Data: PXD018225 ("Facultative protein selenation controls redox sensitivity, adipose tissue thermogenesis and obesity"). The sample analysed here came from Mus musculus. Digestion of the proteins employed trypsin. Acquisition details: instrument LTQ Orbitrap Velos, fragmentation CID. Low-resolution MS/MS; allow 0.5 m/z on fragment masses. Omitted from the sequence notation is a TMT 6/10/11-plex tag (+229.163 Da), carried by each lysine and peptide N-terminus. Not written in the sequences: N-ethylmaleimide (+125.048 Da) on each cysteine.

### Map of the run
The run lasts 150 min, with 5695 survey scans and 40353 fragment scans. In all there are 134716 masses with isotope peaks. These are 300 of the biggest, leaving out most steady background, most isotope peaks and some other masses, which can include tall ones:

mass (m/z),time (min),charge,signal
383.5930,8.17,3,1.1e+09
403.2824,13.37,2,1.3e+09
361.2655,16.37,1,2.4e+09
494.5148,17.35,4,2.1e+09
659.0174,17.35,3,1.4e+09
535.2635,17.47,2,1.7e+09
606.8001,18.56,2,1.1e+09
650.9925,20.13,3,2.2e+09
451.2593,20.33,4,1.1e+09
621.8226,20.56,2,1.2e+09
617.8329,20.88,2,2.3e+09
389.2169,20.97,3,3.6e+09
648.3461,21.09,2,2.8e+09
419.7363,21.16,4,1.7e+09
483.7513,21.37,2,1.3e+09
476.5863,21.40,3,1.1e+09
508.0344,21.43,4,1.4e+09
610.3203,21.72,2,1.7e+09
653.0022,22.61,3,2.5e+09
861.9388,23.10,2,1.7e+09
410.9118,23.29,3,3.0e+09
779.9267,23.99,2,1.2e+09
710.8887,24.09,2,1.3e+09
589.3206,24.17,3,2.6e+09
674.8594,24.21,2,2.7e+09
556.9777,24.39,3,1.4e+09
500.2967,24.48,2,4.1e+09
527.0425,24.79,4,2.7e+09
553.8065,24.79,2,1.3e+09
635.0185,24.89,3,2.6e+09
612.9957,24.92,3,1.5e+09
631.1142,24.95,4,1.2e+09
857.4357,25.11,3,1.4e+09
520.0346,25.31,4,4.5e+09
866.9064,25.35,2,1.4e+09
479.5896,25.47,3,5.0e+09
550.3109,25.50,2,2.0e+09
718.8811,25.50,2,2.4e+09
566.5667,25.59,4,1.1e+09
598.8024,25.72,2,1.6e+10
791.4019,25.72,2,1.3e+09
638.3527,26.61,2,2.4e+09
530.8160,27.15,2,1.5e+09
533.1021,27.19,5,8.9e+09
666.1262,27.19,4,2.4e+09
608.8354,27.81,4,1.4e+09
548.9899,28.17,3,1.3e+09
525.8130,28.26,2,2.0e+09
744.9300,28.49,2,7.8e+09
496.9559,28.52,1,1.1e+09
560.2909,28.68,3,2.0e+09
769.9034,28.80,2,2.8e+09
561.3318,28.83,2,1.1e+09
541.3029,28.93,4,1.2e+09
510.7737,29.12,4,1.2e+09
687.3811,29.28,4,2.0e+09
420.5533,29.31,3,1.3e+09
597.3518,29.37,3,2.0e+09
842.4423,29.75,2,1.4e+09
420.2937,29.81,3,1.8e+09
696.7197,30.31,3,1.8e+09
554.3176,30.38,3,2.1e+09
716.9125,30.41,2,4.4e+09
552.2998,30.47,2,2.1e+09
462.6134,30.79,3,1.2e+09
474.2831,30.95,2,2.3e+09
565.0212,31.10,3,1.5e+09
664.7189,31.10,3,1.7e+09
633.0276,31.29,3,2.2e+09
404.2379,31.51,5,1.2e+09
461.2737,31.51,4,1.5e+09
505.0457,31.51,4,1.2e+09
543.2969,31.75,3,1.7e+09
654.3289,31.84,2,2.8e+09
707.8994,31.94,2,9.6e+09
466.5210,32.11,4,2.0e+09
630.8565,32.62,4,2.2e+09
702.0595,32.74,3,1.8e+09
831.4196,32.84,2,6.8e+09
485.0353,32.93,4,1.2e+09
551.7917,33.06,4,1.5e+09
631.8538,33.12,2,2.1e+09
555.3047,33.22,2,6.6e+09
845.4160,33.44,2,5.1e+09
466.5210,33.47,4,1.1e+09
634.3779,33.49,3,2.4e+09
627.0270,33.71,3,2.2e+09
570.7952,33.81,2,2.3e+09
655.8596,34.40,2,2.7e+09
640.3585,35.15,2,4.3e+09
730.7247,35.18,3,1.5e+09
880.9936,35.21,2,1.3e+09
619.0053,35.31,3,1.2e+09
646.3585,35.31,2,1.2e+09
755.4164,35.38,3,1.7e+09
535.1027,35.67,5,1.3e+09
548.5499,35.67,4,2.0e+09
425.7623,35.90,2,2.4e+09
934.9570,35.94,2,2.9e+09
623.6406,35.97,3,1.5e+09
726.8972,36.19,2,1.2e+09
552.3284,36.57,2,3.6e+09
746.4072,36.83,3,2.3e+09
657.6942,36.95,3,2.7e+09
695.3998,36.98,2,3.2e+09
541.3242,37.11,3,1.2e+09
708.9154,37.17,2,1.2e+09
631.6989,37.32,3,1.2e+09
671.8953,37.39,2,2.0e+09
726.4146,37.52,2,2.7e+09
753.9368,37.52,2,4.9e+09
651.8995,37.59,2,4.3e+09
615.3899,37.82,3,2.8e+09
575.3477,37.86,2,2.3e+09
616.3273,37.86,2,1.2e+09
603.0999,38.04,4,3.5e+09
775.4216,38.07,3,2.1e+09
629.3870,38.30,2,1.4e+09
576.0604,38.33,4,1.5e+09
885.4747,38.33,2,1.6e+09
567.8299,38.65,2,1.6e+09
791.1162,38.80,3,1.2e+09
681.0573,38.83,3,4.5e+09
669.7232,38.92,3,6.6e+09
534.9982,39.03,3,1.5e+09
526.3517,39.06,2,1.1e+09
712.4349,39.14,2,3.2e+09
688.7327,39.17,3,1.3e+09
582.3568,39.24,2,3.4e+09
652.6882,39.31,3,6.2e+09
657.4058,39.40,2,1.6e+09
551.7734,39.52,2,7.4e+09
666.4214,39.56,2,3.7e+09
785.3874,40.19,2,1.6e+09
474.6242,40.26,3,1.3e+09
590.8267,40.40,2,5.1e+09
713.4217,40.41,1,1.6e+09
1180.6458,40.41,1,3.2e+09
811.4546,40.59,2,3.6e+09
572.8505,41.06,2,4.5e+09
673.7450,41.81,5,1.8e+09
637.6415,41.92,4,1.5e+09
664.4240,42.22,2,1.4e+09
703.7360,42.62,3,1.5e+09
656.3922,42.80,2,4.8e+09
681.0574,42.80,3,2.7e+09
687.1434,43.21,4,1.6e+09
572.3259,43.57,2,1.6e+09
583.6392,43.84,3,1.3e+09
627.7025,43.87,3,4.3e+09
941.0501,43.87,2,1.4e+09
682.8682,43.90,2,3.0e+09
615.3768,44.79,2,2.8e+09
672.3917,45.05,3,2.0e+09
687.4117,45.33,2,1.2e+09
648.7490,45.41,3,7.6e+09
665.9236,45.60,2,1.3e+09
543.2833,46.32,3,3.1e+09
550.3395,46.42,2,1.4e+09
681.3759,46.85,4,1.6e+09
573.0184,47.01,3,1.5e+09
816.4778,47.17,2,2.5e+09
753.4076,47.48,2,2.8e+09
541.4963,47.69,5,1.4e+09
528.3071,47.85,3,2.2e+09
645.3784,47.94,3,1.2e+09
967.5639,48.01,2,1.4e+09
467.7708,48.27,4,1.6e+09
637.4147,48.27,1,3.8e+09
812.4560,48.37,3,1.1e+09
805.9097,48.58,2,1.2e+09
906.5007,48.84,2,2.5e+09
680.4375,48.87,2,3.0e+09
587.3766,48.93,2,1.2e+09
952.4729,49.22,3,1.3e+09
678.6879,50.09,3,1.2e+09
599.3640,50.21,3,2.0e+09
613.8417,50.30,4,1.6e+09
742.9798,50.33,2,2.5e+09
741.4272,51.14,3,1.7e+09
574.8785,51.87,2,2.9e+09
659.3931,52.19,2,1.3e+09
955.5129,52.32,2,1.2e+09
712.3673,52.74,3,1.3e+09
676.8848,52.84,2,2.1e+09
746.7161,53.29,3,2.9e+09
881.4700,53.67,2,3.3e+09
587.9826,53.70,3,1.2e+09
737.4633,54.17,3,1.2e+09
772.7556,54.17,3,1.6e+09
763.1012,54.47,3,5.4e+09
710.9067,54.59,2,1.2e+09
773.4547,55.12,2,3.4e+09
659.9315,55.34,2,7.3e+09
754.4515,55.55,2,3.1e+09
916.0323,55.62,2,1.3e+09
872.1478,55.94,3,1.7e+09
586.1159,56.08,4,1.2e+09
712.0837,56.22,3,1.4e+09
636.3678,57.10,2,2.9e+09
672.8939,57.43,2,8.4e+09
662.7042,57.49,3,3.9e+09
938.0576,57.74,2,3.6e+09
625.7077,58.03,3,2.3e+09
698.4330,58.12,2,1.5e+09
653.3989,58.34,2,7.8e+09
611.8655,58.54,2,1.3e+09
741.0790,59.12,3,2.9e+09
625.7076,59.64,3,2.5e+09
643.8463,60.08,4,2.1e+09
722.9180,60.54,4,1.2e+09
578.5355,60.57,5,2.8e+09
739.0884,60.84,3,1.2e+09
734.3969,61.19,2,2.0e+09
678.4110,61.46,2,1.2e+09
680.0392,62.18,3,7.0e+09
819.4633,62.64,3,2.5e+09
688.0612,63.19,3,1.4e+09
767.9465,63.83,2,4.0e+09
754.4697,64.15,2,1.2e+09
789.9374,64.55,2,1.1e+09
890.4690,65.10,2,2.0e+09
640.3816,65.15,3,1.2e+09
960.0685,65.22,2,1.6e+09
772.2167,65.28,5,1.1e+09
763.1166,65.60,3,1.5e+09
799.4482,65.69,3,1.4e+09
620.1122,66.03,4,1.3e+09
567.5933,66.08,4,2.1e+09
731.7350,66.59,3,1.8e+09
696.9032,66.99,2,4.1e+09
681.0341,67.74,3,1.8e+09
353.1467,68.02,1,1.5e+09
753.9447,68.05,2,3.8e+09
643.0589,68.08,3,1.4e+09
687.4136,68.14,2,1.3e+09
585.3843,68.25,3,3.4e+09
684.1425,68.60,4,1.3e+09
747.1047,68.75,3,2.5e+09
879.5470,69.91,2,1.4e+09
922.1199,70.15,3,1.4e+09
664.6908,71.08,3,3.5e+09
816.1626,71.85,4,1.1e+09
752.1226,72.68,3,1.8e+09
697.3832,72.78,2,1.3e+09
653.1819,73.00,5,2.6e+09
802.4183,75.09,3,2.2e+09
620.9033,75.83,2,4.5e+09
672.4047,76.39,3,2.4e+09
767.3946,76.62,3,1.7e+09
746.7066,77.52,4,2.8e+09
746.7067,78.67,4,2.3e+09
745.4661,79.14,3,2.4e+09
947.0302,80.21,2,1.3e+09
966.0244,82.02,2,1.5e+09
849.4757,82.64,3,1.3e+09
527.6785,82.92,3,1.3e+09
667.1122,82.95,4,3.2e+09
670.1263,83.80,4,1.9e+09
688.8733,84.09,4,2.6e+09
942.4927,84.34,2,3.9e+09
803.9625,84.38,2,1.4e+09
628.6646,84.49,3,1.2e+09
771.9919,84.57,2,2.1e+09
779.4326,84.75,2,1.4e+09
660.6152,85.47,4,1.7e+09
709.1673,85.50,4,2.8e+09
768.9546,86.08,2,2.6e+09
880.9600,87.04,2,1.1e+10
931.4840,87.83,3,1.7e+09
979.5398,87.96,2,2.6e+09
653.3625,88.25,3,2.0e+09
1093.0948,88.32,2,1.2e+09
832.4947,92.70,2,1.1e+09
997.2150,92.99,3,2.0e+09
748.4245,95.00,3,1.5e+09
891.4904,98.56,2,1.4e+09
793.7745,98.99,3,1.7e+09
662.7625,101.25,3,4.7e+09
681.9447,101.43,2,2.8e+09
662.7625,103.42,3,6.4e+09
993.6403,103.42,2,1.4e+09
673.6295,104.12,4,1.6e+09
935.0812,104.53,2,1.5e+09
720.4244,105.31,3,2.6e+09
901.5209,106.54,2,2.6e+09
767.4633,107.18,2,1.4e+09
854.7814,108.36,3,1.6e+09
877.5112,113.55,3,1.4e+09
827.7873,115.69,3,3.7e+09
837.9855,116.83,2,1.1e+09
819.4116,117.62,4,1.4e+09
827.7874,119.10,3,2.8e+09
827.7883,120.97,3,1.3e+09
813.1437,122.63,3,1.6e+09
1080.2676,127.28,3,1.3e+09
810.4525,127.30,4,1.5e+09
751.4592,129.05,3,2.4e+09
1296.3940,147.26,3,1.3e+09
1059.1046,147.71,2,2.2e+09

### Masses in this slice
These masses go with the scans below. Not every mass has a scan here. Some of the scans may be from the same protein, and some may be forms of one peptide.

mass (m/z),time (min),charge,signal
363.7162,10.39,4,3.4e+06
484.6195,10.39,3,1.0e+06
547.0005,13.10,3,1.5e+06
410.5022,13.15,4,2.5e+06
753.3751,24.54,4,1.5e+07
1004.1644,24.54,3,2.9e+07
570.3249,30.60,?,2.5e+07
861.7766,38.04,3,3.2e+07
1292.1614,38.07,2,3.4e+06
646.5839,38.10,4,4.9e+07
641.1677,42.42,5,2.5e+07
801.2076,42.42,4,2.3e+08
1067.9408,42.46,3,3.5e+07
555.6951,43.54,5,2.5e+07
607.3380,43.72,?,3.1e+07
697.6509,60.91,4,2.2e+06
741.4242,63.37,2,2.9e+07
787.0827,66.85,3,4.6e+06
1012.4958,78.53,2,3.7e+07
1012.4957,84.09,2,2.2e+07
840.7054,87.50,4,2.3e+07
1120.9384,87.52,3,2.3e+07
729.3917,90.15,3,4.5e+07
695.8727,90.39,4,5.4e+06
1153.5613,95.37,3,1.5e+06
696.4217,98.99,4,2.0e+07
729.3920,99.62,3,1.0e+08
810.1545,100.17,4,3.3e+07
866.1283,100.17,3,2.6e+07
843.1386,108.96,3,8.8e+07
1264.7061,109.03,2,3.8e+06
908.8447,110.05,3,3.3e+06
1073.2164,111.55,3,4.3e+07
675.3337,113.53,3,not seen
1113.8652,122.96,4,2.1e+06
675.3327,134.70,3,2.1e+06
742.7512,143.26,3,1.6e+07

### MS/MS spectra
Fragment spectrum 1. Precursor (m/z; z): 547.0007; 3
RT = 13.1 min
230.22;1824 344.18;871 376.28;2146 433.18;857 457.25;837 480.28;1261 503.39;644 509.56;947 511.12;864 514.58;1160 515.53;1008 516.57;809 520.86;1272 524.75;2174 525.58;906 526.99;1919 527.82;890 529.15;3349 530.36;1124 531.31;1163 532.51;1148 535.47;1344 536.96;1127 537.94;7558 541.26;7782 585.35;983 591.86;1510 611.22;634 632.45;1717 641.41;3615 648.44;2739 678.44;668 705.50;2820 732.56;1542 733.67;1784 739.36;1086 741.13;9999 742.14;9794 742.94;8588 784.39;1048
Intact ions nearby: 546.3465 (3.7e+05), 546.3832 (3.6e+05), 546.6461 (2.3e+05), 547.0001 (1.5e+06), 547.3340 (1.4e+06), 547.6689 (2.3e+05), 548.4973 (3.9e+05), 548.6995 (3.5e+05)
Sequence: NLQAQVSHRK, very strong, 99%
Protein: Peroxisomal acyl-coenzyme A oxidase 1 (Acox1, Q9R0H0)
What each peak is:
- 344.18: b1
- 376.28: y1
- 457.25: b2
- 541.26: parent-H2O+++
- 585.35: b3
- 591.86: y8++
- 632.45: b9++
- 648.44: y9++
- 739.36: y4-NH3
- 784.39: b5

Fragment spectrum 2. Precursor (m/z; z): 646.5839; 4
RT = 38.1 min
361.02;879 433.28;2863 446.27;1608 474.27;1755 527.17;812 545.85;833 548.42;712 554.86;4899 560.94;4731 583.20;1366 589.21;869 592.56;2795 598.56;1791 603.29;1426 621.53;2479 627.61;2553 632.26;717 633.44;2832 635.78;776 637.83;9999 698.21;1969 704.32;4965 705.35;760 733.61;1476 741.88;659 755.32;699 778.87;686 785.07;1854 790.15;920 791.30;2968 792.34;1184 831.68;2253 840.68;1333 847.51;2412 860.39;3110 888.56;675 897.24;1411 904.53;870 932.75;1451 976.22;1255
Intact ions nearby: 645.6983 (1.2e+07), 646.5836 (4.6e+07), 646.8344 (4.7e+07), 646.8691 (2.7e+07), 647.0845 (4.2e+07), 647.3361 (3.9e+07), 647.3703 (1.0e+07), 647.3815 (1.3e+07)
Sequence: QQFSGIDEHGHLTISTELEGR, very strong, 99%
Protein: Nidogen-1 (Nid1, P10493)
What each peak is:
- 474.27: y4
- 527.17: y14+++ or b12+++
- 560.94: b13+++
- 598.56: b14+++
- 603.29: y5
- 633.44: b3
- 704.32: y6
- 705.35: y6 13C
- 733.61: b11++
- 741.88: b18+++
- 790.15: y14++ or b12++
- 791.30: y7
- 792.34: y7 13C
- 840.68: b13++
- 847.51: y15++
- 897.24: b14++
- 904.53: y8
- 932.75: y17++
- 976.22: y18++

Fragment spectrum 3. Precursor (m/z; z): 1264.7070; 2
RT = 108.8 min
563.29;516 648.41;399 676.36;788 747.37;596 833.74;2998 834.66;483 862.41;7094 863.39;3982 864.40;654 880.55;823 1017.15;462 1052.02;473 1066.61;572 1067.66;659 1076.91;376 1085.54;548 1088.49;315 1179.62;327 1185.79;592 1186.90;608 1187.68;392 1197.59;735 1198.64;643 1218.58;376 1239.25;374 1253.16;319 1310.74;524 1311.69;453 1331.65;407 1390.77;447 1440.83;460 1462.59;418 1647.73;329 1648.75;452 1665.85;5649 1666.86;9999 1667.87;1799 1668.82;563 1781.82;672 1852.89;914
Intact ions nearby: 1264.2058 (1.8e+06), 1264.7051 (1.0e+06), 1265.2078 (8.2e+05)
Sequence: EFGIADPEEIMWFKK via the M+1 peak, very strong, 99%
Protein: Peroxisomal acyl-coenzyme A oxidase 1 (Acox1, Q9R0H0)
What each peak is:
- 563.29: b3
- 648.41: a4
- 676.36: b4
- 747.37: b5
- 833.74: y9++
- 862.41: b6
- 863.39: b6 13C
- 880.55: y3
- 1066.61: y4
- 1088.49: b8
- 1179.62: y5-H2O
- 1197.59: y5
- 1198.64: y5 13C
- 1310.74: y6
- 1311.69: y6 13C
- 1647.73: b12
- 1665.85: y9

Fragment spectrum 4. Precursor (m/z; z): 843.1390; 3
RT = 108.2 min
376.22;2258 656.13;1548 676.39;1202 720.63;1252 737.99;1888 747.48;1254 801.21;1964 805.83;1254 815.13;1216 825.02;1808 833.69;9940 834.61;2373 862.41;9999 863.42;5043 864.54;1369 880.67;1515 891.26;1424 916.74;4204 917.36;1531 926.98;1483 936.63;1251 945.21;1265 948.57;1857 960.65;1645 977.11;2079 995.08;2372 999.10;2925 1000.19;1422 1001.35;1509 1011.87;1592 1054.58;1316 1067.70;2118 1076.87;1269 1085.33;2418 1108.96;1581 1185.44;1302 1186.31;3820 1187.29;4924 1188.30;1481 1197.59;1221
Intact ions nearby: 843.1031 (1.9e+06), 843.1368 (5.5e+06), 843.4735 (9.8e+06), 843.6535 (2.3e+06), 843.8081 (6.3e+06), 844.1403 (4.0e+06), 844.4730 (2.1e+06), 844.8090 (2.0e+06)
Sequence: EFGIADPEEIMWFKK, very strong, 99%
Protein: Peroxisomal acyl-coenzyme A oxidase 1 (Acox1, Q9R0H0)
What each peak is:
- 376.22: y1
- 656.13: y6++ or y12+++
- 676.39: b4
- 720.63: y7++
- 747.48: b5
- 833.69: y9++
- 862.41: b6
- 863.42: b6 13C
- 880.67: y3
- 891.26: y10++
- 926.98: y11++
- 1011.87: y13++
- 1067.70: b14-H2O++
- 1076.87: b14++
- 1085.33: y14++
- 1197.59: y5

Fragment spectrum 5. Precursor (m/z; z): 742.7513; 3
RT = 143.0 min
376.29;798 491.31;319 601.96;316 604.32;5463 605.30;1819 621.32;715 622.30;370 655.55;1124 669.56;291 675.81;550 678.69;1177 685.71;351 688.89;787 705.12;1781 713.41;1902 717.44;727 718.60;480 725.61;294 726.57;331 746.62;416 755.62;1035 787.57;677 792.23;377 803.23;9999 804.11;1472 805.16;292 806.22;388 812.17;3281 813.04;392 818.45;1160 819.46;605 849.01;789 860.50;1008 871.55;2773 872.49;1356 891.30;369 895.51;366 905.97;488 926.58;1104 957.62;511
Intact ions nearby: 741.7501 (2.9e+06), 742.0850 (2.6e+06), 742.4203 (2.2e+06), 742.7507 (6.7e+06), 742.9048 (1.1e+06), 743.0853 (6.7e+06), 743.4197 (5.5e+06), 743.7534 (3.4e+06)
Sequence: LSVENVPCIVTLCK, strong, 90%
Protein: Exosome complex exonuclease RRP42 (Exosc7, Q9D0M0)
What each peak is:
- 376.29: y1
- 604.32: y2
- 605.30: y2 13C
- 655.55: b9++
- 678.69: y8++
- 705.12: b10++
- 717.44: y3
- 755.62: b11++
- 803.23: b12-H2O++
- 812.17: b12++
- 818.45: y4
- 819.46: y4 13C
- 871.55: b6
- 872.49: b6 13C

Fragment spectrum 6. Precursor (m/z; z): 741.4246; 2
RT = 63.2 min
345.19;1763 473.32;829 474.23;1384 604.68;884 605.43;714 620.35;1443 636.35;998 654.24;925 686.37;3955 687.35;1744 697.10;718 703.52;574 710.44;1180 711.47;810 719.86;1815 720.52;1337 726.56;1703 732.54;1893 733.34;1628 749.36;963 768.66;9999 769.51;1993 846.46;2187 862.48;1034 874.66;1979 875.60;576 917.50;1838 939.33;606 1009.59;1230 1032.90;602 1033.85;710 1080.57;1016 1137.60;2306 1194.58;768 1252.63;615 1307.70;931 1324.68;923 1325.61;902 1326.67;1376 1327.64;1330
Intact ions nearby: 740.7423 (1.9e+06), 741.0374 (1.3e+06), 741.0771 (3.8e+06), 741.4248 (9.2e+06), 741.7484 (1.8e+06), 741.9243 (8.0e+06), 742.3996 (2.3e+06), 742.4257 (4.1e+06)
Sequence: DQFIIAYGGLR, very strong, 99%
Protein: Sodium/hydrogen exchanger 1 (Slc9a1, Q61165) (or a close relative)
What each peak is:
- 345.19: b1 or y3
- 473.32: b2
- 620.35: b3
- 636.35: y6
- 732.54: parent-H2O++
- 733.34: b4
- 749.36: y7
- 846.46: b5
- 862.48: y8
- 917.50: b6
- 1009.59: y9
- 1080.57: b7
- 1137.60: y10 or b8
- 1194.58: b9
- 1307.70: b10

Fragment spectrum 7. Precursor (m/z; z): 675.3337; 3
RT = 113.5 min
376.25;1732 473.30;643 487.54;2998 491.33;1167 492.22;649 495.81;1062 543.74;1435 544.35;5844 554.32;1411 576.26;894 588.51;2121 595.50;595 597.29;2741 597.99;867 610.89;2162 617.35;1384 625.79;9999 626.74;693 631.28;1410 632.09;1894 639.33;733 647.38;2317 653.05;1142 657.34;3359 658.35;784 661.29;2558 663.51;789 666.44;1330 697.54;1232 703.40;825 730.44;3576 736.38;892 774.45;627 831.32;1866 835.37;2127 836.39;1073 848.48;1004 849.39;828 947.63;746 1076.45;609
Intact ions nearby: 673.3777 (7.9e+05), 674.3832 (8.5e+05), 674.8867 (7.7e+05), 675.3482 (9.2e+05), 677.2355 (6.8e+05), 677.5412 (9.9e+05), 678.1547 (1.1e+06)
Sequence: AFTTWTANAGIEECR, strong, 90%
Protein: Peroxisomal acyl-coenzyme A oxidase 1 (Acox1, Q9R0H0)
What each peak is:
- 495.81: b7-H2O++
- 544.35: y9++
- 588.51: b9-H2O++
- 597.29: b9++
- 625.79: b10++
- 661.29: y4
- 774.45: y5
- 831.32: y6

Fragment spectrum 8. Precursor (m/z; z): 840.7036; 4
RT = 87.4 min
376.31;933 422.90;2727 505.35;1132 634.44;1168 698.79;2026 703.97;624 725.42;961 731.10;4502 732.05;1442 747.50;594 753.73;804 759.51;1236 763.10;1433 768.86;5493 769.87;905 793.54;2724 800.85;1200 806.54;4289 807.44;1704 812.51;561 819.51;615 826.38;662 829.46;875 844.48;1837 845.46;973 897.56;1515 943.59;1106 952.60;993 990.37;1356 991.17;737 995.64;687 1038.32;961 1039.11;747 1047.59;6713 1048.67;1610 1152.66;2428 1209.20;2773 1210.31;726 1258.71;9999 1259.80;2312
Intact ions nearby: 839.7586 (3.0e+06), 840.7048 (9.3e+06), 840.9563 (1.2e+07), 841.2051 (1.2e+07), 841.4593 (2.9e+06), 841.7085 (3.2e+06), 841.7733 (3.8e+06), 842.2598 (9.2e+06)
Sequence: FTQVDDNKEEEGENPLLVPLEEK, very strong, 99%
Protein: pre-rRNA 2'-O-ribose RNA methyltransferase FTSJ3 (Ftsj3, Q9DBE9)
What each peak is:
- 376.31: y1
- 422.90: y5++
- 505.35: y2
- 634.44: y3
- 703.97: b8++
- 747.50: y4
- 768.86: b9++
- 826.38: y5-H2O
- 844.48: y5
- 845.46: y5 13C
- 897.56: b11++
- 943.59: y6
- 990.37: b13++
- 1047.59: b14++
- 1152.66: b16++ or y8-NH3
- 1209.20: b17++
- 1258.71: b18++

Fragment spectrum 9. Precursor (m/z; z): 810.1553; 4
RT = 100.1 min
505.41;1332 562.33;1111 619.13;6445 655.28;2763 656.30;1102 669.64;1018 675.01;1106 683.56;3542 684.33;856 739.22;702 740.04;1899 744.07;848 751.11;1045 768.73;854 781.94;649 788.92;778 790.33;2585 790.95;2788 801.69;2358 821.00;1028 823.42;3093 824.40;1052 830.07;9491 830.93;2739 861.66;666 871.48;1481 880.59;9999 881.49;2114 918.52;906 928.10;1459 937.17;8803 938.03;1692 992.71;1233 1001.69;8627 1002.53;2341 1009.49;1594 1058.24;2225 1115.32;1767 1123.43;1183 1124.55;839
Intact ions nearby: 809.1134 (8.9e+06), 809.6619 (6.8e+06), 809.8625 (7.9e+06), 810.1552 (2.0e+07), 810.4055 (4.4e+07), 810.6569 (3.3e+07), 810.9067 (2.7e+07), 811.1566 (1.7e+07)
Sequence: FFMPAWNLEITGTYAQTEMGHGTHLR, strong, 90%
Protein: a variant or close relative of Peroxisomal acyl-coenzyme A oxidase 1 (Acox1, Q9R0H0)
What each peak is:
- 655.28: b3
- 656.30: b3 13C
- 683.56: b9++
- 751.11: y13++
- 801.69: y14++
- 823.42: b5
- 824.40: b5 13C
- 830.07: y15++
- 880.59: y16++
- 937.17: y17++
- 1001.69: y18++
- 1009.49: b6
- 1058.24: y19++
- 1115.32: y20++
- 1123.43: b7
- 1124.55: b7 13C

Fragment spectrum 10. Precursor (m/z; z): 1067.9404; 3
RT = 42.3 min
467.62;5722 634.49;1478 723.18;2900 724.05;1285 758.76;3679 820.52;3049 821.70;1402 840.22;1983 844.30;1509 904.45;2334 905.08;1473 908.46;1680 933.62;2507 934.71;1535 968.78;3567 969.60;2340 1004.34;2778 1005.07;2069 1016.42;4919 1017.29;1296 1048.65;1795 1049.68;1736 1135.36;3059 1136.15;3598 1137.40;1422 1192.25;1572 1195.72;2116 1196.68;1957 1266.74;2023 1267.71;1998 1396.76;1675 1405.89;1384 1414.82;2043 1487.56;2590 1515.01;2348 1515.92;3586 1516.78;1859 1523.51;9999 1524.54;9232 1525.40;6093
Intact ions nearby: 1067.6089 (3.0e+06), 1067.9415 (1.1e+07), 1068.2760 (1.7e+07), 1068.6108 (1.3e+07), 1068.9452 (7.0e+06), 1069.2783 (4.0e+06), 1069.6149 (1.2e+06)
Sequence: KQTIENSQGAYQEAFDISKK, very strong, 99%
Protein: 14-3-3 protein theta (Ywhaq, P68254)
What each peak is:
- 467.62: y4++
- 723.18: b9++
- 758.76: b10++ or y16+++
- 820.52: y3
- 821.70: y3 13C
- 840.22: b11++
- 844.30: y10++
- 904.45: b12++
- 908.46: y12++
- 933.62: y4
- 934.71: y4 13C
- 968.78: b13++
- 1004.34: b14++
- 1048.65: y5
- 1135.36: b16++
- 1195.72: y6
- 1196.68: y6 13C
- 1266.74: y7
- 1267.71: y7 13C
- 1515.92: b10
- 1516.78: b10 13C

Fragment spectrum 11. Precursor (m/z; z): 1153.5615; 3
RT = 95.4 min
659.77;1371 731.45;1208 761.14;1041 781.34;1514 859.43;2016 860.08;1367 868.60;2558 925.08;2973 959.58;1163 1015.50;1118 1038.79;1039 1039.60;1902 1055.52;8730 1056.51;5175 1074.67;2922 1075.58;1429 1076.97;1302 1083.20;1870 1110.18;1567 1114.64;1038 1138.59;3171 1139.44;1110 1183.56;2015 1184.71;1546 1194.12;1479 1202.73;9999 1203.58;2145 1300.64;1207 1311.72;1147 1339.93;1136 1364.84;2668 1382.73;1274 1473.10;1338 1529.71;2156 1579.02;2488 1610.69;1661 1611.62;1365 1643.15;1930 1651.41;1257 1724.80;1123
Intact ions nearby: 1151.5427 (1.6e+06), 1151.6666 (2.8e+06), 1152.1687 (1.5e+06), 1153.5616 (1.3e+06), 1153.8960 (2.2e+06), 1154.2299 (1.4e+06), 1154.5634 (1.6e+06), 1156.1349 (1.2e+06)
Sequence: FEFQPHMGDMASQLCAQQPVQSELVQR, very strong, 99%
Protein: SLIT-ROBO Rho GTPase-activating protein 2 (Srgap2, Q91Z67)
What each peak is:
- 659.77: b9++
- 731.45: y6
- 781.34: b4
- 859.43: y7
- 868.60: b13++
- 925.08: b14++
- 1015.50: b6
- 1038.79: b15++
- 1055.52: y9
- 1056.51: y9 13C
- 1074.67: b16++
- 1138.59: b17++
- 1183.56: y10
- 1184.71: y10 13C
- 1202.73: b18++
- 1300.64: b20++ or b9-H2O
- 1311.72: y11
- 1339.93: y23++
- 1364.84: b21++
- 1382.73: y12
- 1473.10: b23++
- 1579.02: b25++
- 1610.69: y13
- 1611.62: y13 13C
- 1643.15: b26++

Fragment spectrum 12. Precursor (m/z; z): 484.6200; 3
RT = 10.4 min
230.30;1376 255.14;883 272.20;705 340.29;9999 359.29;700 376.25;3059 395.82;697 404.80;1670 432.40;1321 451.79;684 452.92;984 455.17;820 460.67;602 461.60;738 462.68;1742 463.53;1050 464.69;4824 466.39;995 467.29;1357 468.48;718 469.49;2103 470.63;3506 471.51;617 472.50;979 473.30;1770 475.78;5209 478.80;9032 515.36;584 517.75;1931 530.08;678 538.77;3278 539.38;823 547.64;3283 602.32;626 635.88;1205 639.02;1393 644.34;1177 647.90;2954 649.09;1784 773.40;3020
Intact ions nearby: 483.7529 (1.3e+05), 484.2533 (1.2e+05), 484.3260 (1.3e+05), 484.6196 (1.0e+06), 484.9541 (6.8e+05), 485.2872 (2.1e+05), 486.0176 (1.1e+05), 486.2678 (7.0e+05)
Sequence: EREEFRK, very strong, 99%
Protein: COX assembly mitochondrial protein homolog (Cmc1, Q9CPZ8) (or a close relative)
What each peak is:
- 340.29: y3++
- 376.25: y1
- 395.82: y4-H2O++
- 404.80: y4++
- 451.79: b5-H2O++
- 469.49: y5++
- 478.80: parent-H2O+++
- 538.77: b6++
- 547.64: y6++
- 644.34: b3
- 773.40: b4

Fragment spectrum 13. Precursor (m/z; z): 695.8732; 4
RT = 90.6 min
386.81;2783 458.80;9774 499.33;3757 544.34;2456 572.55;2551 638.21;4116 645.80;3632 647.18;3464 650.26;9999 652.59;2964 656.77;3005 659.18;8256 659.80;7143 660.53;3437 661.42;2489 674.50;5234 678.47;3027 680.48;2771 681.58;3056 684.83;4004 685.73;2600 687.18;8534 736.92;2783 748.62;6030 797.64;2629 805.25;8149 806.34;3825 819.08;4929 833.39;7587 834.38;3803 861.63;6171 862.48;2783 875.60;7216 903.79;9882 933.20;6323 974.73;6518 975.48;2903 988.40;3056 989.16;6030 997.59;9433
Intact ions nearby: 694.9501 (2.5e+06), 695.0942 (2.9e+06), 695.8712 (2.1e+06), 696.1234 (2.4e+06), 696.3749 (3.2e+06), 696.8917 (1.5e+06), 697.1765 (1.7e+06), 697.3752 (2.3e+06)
Sequence: AAAT[Formyl]FNPELITHILDGSPENTRR, very weak, 15% / AAATFNPELIT[Formyl]HILDGSPENTRR, very weak, 10%
These differ only in where the modification sits.
Protein: Peroxisomal acyl-coenzyme A oxidase 1 (Acox1, Q9R0H0), if the peptide is right
What each peak is (best match):
- 386.81: y6++
- 544.34: a4
- 572.55: b4 or y10++
- 650.26: y17+++
- 748.62: y13++
- 805.25: y14++
- 819.08: b13++
- 833.39: b6
- 834.38: b6 13C
- 861.63: y15++
- 875.60: b14++
- 933.20: b15++
- 974.73: y17++

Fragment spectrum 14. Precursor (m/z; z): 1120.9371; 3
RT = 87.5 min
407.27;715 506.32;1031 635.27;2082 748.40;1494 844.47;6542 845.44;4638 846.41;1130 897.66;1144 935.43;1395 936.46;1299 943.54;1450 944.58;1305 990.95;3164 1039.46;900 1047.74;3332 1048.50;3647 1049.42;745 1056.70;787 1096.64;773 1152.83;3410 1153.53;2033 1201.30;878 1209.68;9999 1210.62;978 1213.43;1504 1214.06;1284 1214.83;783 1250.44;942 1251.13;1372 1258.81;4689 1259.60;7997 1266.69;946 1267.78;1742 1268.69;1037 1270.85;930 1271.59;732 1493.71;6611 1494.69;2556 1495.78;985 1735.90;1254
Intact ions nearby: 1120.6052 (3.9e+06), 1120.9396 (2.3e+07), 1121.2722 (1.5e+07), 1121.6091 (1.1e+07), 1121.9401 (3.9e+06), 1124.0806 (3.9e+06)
Sequence: FTQ[Deamidated]VDDNKEEEGENPLLVPLEEK, very weak, 20% / FTQVDDN[Deamidated]KEEEGENPLLVPLEEK, very weak, 20% / FTQVDDNKEEEGEN[Deamidated]PLLVPLEEK, very weak, 15% / FTQVDDNKEEEGENPLLVPLEEK via the M+1 peak, very weak, 15%
Protein: pre-rRNA 2'-O-ribose RNA methyltransferase FTSJ3 (Ftsj3, Q9DBE9), if the peptide is right
What each peak is (best match):
- 844.47: y5
- 943.54: y6
- 990.95: b13++
- 1047.74: b14++
- 1056.70: y7
- 1096.64: b15++
- 1152.83: b16++
- 1209.68: b17++
- 1213.43: y17++
- 1259.60: b18++
- 1266.69: y9
- 1270.85: y18++
- 1493.71: b22++

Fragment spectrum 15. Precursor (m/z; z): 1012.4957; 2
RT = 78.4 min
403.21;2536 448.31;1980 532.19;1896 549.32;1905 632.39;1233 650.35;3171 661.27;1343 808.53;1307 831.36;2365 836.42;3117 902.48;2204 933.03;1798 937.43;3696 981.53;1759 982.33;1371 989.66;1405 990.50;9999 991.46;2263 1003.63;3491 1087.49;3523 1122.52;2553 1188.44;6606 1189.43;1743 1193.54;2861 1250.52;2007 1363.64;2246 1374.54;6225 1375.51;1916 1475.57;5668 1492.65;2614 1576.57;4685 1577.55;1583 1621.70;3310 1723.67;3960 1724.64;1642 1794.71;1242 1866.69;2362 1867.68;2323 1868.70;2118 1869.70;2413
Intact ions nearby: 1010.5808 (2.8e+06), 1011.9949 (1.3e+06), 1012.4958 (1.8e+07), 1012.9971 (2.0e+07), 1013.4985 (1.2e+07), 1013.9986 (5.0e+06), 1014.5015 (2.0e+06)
Sequence: AFTTWTANAGIEECR, very strong, 99%
Protein: Peroxisomal acyl-coenzyme A oxidase 1 (Acox1, Q9R0H0)
What each peak is:
- 403.21: y2
- 448.31: b2
- 532.19: y3
- 549.32: b3
- 632.39: b4-H2O
- 650.35: b4
- 661.27: y4
- 808.53: a5
- 831.36: y6
- 836.42: b5
- 902.48: y7
- 937.43: b6
- 990.50: b7-H2O
- 991.46: b7-H2O 13C
- 1003.63: parent-H2O++
- 1087.49: y9
- 1122.52: b8
- 1188.44: y10
- 1189.43: y10 13C
- 1193.54: b9
- 1250.52: b10
- 1363.64: b11
- 1374.54: y11
- 1375.51: y11 13C
- 1475.57: y12
- 1492.65: b12
- 1576.57: y13
- 1577.55: y13 13C
- 1621.70: b13
- 1723.67: y14
- 1724.64: y14 13C

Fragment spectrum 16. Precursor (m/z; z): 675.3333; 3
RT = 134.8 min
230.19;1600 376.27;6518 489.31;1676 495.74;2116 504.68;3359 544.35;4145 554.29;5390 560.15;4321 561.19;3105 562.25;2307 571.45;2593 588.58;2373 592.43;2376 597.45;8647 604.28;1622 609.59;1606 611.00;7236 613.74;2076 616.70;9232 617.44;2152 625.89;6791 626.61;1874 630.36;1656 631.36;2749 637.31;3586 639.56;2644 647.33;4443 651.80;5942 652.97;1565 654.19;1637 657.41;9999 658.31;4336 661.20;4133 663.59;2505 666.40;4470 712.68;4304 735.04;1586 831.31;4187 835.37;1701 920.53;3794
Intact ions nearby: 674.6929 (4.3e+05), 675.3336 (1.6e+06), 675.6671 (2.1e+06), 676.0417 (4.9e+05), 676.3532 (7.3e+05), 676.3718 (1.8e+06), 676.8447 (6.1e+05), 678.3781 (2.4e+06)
The same precursor as scan 7, but 21 min later. The peaks in common include that scan's b9++, b10++, y4, y6 and y9++.
Sequence: AFTTWTANAGIEECR, weak, 60%
Protein: Peroxisomal acyl-coenzyme A oxidase 1 (Acox1, Q9R0H0), if the peptide is right
What each peak is:
- 495.74: b7-H2O++
- 504.68: b7++
- 544.35: y9++
- 588.58: b9-H2O++
- 597.45: b9++
- 625.89: b10++
- 661.20: y4
- 831.31: y6

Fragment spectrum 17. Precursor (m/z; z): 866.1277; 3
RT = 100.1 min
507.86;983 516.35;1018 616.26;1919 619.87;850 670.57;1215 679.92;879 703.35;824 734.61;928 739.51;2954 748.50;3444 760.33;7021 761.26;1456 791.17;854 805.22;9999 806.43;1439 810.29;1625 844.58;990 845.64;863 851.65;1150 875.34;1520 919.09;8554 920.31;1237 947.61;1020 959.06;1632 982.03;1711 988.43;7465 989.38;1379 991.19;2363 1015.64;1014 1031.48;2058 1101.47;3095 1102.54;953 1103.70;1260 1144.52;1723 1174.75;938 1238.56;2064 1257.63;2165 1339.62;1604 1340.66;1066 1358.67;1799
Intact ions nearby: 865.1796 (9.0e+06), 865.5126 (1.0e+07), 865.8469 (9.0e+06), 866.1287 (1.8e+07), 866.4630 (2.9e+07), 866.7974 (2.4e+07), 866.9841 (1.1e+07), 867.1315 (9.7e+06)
Sequence: AAATFNPELITHILDGSPENTR, very strong, 99%
Protein: Peroxisomal acyl-coenzyme A oxidase 1 (Acox1, Q9R0H0)
What each peak is:
- 516.35: b8++ or a4
- 616.26: y5
- 619.87: y11++
- 670.57: y12++
- 679.92: b11++
- 703.35: y6
- 739.51: b12-H2O++
- 748.50: b12++
- 760.33: y7
- 761.26: y7 13C
- 805.22: b13++
- 875.34: y8
- 919.09: b15++
- 947.61: b16++
- 982.03: b17-H2O++
- 988.43: y9
- 989.38: y9 13C
- 991.19: b17++
- 1031.48: b8
- 1101.47: y10
- 1102.54: y10 13C
- 1144.52: b9
- 1238.56: y11
- 1257.63: b10
- 1339.62: y12
- 1340.66: y12 13C
- 1358.67: b11

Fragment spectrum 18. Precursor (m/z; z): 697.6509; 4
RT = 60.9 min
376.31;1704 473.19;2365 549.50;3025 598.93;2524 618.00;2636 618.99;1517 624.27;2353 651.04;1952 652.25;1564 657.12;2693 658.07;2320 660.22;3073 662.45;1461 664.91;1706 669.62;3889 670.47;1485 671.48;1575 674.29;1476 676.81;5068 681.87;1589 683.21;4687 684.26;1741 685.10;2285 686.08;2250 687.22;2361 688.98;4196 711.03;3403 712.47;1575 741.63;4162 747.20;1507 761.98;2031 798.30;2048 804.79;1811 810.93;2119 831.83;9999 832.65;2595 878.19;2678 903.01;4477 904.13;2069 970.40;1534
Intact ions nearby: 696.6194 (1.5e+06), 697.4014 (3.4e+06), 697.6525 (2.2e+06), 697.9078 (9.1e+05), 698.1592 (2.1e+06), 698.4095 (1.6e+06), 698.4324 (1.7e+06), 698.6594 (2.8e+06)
Sequence: no confident match

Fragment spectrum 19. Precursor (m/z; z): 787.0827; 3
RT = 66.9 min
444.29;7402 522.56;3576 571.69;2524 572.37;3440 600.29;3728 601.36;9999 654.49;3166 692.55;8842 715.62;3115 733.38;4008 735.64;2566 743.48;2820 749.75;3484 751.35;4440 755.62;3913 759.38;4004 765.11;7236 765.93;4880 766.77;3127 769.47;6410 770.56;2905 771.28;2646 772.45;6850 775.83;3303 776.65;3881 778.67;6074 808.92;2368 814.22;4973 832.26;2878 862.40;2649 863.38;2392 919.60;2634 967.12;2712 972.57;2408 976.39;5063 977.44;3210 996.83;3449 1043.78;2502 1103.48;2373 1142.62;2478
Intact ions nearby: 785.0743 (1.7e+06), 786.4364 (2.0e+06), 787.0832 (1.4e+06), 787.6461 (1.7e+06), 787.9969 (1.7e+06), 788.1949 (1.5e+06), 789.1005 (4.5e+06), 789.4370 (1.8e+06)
Sequence: ETELNGVAVQLNECEK, very strong, 99%
Protein: DNA repair protein RAD50 (Rad50, P70388)
What each peak is:
- 522.56: b8++
- 571.69: b9++
- 692.55: b11++
- 733.38: y3
- 749.75: b12++
- 772.45: y11++
- 814.22: b13++
- 862.40: y4
- 972.57: b7
- 976.39: y5
- 977.44: y5 13C
- 1043.78: b8
- 1142.62: b9

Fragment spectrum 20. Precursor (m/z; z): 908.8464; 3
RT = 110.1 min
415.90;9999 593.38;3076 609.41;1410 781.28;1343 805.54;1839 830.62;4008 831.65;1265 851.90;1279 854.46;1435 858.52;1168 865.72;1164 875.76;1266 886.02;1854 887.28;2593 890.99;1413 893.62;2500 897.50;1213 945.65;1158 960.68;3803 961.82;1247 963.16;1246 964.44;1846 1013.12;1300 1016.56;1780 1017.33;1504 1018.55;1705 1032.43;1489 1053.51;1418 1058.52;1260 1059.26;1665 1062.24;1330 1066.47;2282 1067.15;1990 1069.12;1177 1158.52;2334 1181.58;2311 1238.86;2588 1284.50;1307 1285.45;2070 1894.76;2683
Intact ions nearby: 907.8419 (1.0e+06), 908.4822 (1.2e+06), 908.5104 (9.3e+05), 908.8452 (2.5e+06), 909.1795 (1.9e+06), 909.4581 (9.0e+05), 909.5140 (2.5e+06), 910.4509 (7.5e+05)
Sequence: TYVPDGFGDIVDALSDPKK, very strong, 99%
Protein: 1-phosphatidylinositol 4,5-bisphosphate phosphodiesterase (Plcb4, Q91UZ1)
What each peak is:
- 415.90: y3++
- 593.38: b3
- 805.54: b5
- 830.62: y3
- 831.65: y3 13C
- 858.52: y12++
- 945.65: y4
- 960.68: y14++
- 1018.55: y15++
- 1032.43: y5
- 1066.47: b8
- 1181.58: b9
- 1894.76: b16

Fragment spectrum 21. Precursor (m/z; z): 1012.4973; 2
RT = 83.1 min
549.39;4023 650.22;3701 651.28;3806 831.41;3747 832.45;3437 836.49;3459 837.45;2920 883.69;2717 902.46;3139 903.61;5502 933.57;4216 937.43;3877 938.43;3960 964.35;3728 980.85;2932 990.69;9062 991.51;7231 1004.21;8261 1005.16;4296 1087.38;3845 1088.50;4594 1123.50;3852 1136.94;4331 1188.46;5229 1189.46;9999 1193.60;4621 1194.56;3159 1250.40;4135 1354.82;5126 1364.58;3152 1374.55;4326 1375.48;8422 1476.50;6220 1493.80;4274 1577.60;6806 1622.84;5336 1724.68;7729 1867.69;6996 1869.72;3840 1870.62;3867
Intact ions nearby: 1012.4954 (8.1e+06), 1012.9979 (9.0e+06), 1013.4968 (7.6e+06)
Same precursor as scan 15, but 5 min later. The peaks in common include that scan's b5, b6, b9, y6, y7, y9, y10 and y11.
Sequence: AFTTWTANAGIEECR, very strong, 99%
Protein: Peroxisomal acyl-coenzyme A oxidase 1 (Acox1, Q9R0H0)
What each peak is:
- 549.39: b3
- 650.22: b4
- 831.41: y6
- 836.49: b5
- 902.46: y7
- 937.43: b6
- 1087.38: y9
- 1188.46: y10
- 1193.60: b9
- 1194.56: b9 13C
- 1374.55: y11

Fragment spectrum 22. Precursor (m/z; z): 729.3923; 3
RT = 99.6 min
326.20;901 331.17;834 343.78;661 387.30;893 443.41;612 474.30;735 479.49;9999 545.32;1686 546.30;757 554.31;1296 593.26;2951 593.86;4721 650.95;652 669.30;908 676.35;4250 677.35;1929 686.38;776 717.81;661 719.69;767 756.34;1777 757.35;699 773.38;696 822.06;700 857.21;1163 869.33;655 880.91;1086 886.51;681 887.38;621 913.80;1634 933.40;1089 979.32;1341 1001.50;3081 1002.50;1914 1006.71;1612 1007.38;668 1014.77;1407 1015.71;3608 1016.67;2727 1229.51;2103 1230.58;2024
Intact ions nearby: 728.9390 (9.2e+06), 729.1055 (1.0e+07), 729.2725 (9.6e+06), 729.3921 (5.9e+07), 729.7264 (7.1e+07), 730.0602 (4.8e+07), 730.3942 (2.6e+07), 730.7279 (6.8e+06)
Sequence: MLAMPLDLDALSPEERR, very strong, 99%
Protein: Large ribosomal subunit protein mL55 (Mrpl55, Q9CZ83)
What each peak is:
- 331.17: y2
- 343.78: y5++
- 387.30: y6++ or b5++
- 474.30: b2
- 479.49: y8++
- 545.32: b3
- 546.30: b3 13C
- 593.26: y10++
- 669.30: y5-NH3
- 676.35: b4
- 677.35: b4 13C
- 686.38: y5
- 756.34: y6-NH3 or y13++
- 857.21: y15++
- 869.33: y7-NH3
- 913.80: y16++
- 1001.50: b7
- 1002.50: b7 13C
- 1006.71: b16++
- 1229.51: b9
- 1230.58: b9 13C

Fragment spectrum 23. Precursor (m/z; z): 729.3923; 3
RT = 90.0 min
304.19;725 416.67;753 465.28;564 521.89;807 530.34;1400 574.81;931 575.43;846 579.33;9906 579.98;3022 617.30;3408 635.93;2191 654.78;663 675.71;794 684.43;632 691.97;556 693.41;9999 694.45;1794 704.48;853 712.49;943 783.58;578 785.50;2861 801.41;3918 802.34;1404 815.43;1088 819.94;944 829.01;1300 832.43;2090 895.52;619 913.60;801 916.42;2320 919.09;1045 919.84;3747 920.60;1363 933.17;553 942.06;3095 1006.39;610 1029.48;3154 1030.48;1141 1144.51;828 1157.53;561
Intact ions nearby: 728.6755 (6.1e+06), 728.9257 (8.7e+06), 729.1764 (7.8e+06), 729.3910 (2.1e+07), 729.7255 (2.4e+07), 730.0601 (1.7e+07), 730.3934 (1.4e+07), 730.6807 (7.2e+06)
Sequence: RMLAMPLDLDALSPEER, very strong, 99%
Protein: Large ribosomal subunit protein mL55 (Mrpl55, Q9CZ83)
What each peak is:
- 304.19: y2
- 416.67: b5++
- 465.28: b6++
- 521.89: b7++
- 530.34: y4
- 579.33: b8++
- 617.30: y5
- 635.93: b9++
- 693.41: b10++
- 785.50: b12++
- 801.41: y7
- 802.34: y7 13C
- 815.43: b5-NH3
- 819.94: b13-H2O++
- 829.01: b13++
- 832.43: b5
- 916.42: y8
- 933.17: b15-H2O++
- 942.06: b15++
- 1006.39: b16++
- 1029.48: y9
- 1030.48: y9 13C
- 1144.51: y10
- 1157.53: b8

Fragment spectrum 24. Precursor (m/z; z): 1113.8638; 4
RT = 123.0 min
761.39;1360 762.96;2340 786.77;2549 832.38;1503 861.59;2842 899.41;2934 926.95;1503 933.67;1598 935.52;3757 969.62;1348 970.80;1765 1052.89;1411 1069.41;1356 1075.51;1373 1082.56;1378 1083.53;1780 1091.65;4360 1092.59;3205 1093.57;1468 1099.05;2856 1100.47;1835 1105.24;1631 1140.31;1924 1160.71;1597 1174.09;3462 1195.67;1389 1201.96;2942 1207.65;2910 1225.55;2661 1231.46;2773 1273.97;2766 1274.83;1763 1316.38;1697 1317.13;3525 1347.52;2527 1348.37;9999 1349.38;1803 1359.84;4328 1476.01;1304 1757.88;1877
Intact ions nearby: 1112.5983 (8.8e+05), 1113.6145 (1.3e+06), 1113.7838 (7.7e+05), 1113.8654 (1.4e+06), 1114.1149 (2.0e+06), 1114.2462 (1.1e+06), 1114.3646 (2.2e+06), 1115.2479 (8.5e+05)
Sequence: KLHM[Oxidation]VNFVEPVGLNYSMFIPTLLNQGTTAQQEK via the M+1 peak, weak, 60% / KLHMVNFVEPVGLNYSM[Oxidation]FIPTLLNQGTTAQQEK via the M+1 peak, very weak, 20%
These differ only in where the modification sits.
Protein: Peroxisomal acyl-coenzyme A oxidase 1 (Acox1, Q9R0H0), if the peptide is right
What each peak is (best match):
- 761.39: y4
- 786.77: b9++
- 832.38: y5
- 933.67: y6
- 1075.51: y17++
- 1083.53: b5
- 1091.65: y8
- 1092.59: y8 13C
- 1174.09: b27+++
- 1207.65: b28+++
- 1273.97: b30+++
- 1347.52: b19++
- 1359.84: b32+++
- 1757.88: y14

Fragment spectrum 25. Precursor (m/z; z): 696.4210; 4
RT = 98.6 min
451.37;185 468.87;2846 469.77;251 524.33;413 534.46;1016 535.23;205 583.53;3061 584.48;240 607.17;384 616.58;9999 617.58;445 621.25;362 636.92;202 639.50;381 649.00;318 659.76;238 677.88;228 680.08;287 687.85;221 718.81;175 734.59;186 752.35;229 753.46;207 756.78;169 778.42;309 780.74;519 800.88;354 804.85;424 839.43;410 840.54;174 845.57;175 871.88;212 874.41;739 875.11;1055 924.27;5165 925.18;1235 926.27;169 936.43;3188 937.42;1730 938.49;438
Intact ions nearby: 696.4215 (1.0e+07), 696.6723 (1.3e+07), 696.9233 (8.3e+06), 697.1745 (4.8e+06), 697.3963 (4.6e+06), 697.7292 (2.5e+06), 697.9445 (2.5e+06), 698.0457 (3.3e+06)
Sequence: KKDVLLTDFVPSMAVYIR, very strong, 99%
Protein: Dehydrogenase/reductase SDR family member 7B (Dhrs7b, Q99J47)
What each peak is:
- 468.87: y8++
- 583.53: b9+++
- 616.58: b10+++
- 621.25: y5
- 752.35: y6
- 839.43: y7
- 840.54: y7 13C
- 924.27: b10++
- 936.43: y8
- 937.42: y8 13C

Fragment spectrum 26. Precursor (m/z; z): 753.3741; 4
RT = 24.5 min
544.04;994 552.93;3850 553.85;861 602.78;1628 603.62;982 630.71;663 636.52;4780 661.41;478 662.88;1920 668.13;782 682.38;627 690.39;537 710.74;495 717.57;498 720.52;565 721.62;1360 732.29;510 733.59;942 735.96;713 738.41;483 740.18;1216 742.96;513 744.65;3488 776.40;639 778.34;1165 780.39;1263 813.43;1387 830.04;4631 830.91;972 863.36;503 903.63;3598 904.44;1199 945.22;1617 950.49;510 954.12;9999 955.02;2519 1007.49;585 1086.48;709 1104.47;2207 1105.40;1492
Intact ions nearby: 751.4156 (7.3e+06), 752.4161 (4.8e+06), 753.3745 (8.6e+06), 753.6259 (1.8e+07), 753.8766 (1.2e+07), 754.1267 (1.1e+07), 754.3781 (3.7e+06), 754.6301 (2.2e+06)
Sequence: SKEPSSPGTDDVFTPGSSDSPSSQR, strong, 90%
Protein: Sodium/hydrogen exchanger 1 (Slc9a1, Q61165)
What each peak is:
- 552.93: y11++
- 661.41: y6
- 776.40: y7
- 780.39: b11++
- 830.04: b12++
- 863.36: y8
- 903.63: b13++
- 945.22: b14-H2O++
- 950.49: y9
- 954.12: b14++
- 1007.49: y10
- 1086.48: y11-H2O
- 1104.47: y11
- 1105.40: y11 13C

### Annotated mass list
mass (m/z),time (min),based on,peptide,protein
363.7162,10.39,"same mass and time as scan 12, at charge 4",EREEFRK,Cmc1 (or a close relative)
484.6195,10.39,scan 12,EREEFRK,Cmc1 (or a close relative)
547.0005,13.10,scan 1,NLQAQVSHRK,Acox1
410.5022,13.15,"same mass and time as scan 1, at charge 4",NLQAQVSHRK,Acox1
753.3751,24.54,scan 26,SKEPSSPGTDDVFTPGSSDSPSSQR,Slc9a1
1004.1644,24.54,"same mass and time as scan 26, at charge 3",SKEPSSPGTDDVFTPGSSDSPSSQR,Slc9a1
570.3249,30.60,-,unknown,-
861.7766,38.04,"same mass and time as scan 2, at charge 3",QQFSGIDEHGHLTISTELEGR,Nid1
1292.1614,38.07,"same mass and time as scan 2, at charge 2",QQFSGIDEHGHLTISTELEGR,Nid1
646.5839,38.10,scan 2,QQFSGIDEHGHLTISTELEGR,Nid1
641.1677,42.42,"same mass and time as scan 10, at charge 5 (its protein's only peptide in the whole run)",KQTIENSQGAYQEAFDISKK,Ywhaq (rests on one peptide)
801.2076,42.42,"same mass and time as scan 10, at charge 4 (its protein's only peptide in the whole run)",KQTIENSQGAYQEAFDISKK,Ywhaq (rests on one peptide)
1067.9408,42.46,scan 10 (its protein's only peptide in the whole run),KQTIENSQGAYQEAFDISKK,Ywhaq (rests on one peptide)
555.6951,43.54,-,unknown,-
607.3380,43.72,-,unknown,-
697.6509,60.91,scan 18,unknown,-
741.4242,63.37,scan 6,DQFIIAYGGLR,Slc9a1 (or a close relative)
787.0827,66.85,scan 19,ETELNGVAVQLNECEK,Rad50
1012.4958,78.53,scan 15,AFTTWTANAGIEECR,Acox1
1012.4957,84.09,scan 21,AFTTWTANAGIEECR,Acox1
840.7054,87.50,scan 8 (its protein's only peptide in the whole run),FTQVDDNKEEEGENPLLVPLEEK,Ftsj3 (rests on one peptide)
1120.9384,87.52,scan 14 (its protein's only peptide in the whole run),FTQ[Deamidated]VDDNKEEEGENPLLVPLEEK (only a guess),"Ftsj3, if the peptide is right (rests on one peptide)"
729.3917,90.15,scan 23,RMLAMPLDLDALSPEER,Mrpl55
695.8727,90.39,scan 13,AAAT[Formyl]FNPELITHILDGSPENTRR (only a guess),"Acox1, if the peptide is right"
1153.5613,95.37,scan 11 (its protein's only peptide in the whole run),FEFQPHMGDMASQLCAQQPVQSELVQR,Srgap2 (rests on one peptide)
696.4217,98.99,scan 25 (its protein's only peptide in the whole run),KKDVLLTDFVPSMAVYIR,Dhrs7b (rests on one peptide)
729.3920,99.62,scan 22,MLAMPLDLDALSPEERR,Mrpl55
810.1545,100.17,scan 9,FFMPAWNLEITGTYAQTEMGHGTHLR,a variant or close relative of Acox1
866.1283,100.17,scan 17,AAATFNPELITHILDGSPENTR,Acox1
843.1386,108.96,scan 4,EFGIADPEEIMWFKK,Acox1
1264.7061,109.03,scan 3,EFGIADPEEIMWFKK via the M+1 peak,Acox1
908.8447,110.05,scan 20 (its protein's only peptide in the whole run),TYVPDGFGDIVDALSDPKK,Plcb4 (rests on one peptide)
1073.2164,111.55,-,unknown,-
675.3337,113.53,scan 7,AFTTWTANAGIEECR,Acox1
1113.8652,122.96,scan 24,KLHM[Oxidation]VNFVEPVGLNYSMFIPTLLNQGTTAQQEK via the M+1 peak (uncertain),"Acox1, if the peptide is right"
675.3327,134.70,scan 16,AFTTWTANAGIEECR (uncertain),"Acox1, if the peptide is right"
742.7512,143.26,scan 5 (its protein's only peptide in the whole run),LSVENVPCIVTLCK,Exosc7 (rests on one peptide)

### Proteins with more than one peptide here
- Scans 1, 3, 4, 7, 9, 15, 17 and 21: 5 peptides of Peroxisomal acyl-coenzyme A oxidase 1 (Acox1, Q9R0H0) or of its close relatives. Scans 13, 16 and 24 may belong here too.
- Scans 6 and 26: 2 peptides of Sodium/hydrogen exchanger 1 (Slc9a1, Q61165). These scans cover residues 452-462 and 771-795 of its 820 residues. 1 of the peptides could also come from a close relative.
- Scans 22 and 23: 2 peptides of Large ribosomal subunit protein mL55 (Mrpl55, Q9CZ83). These scans cover residues 72-89 of its 127 residues.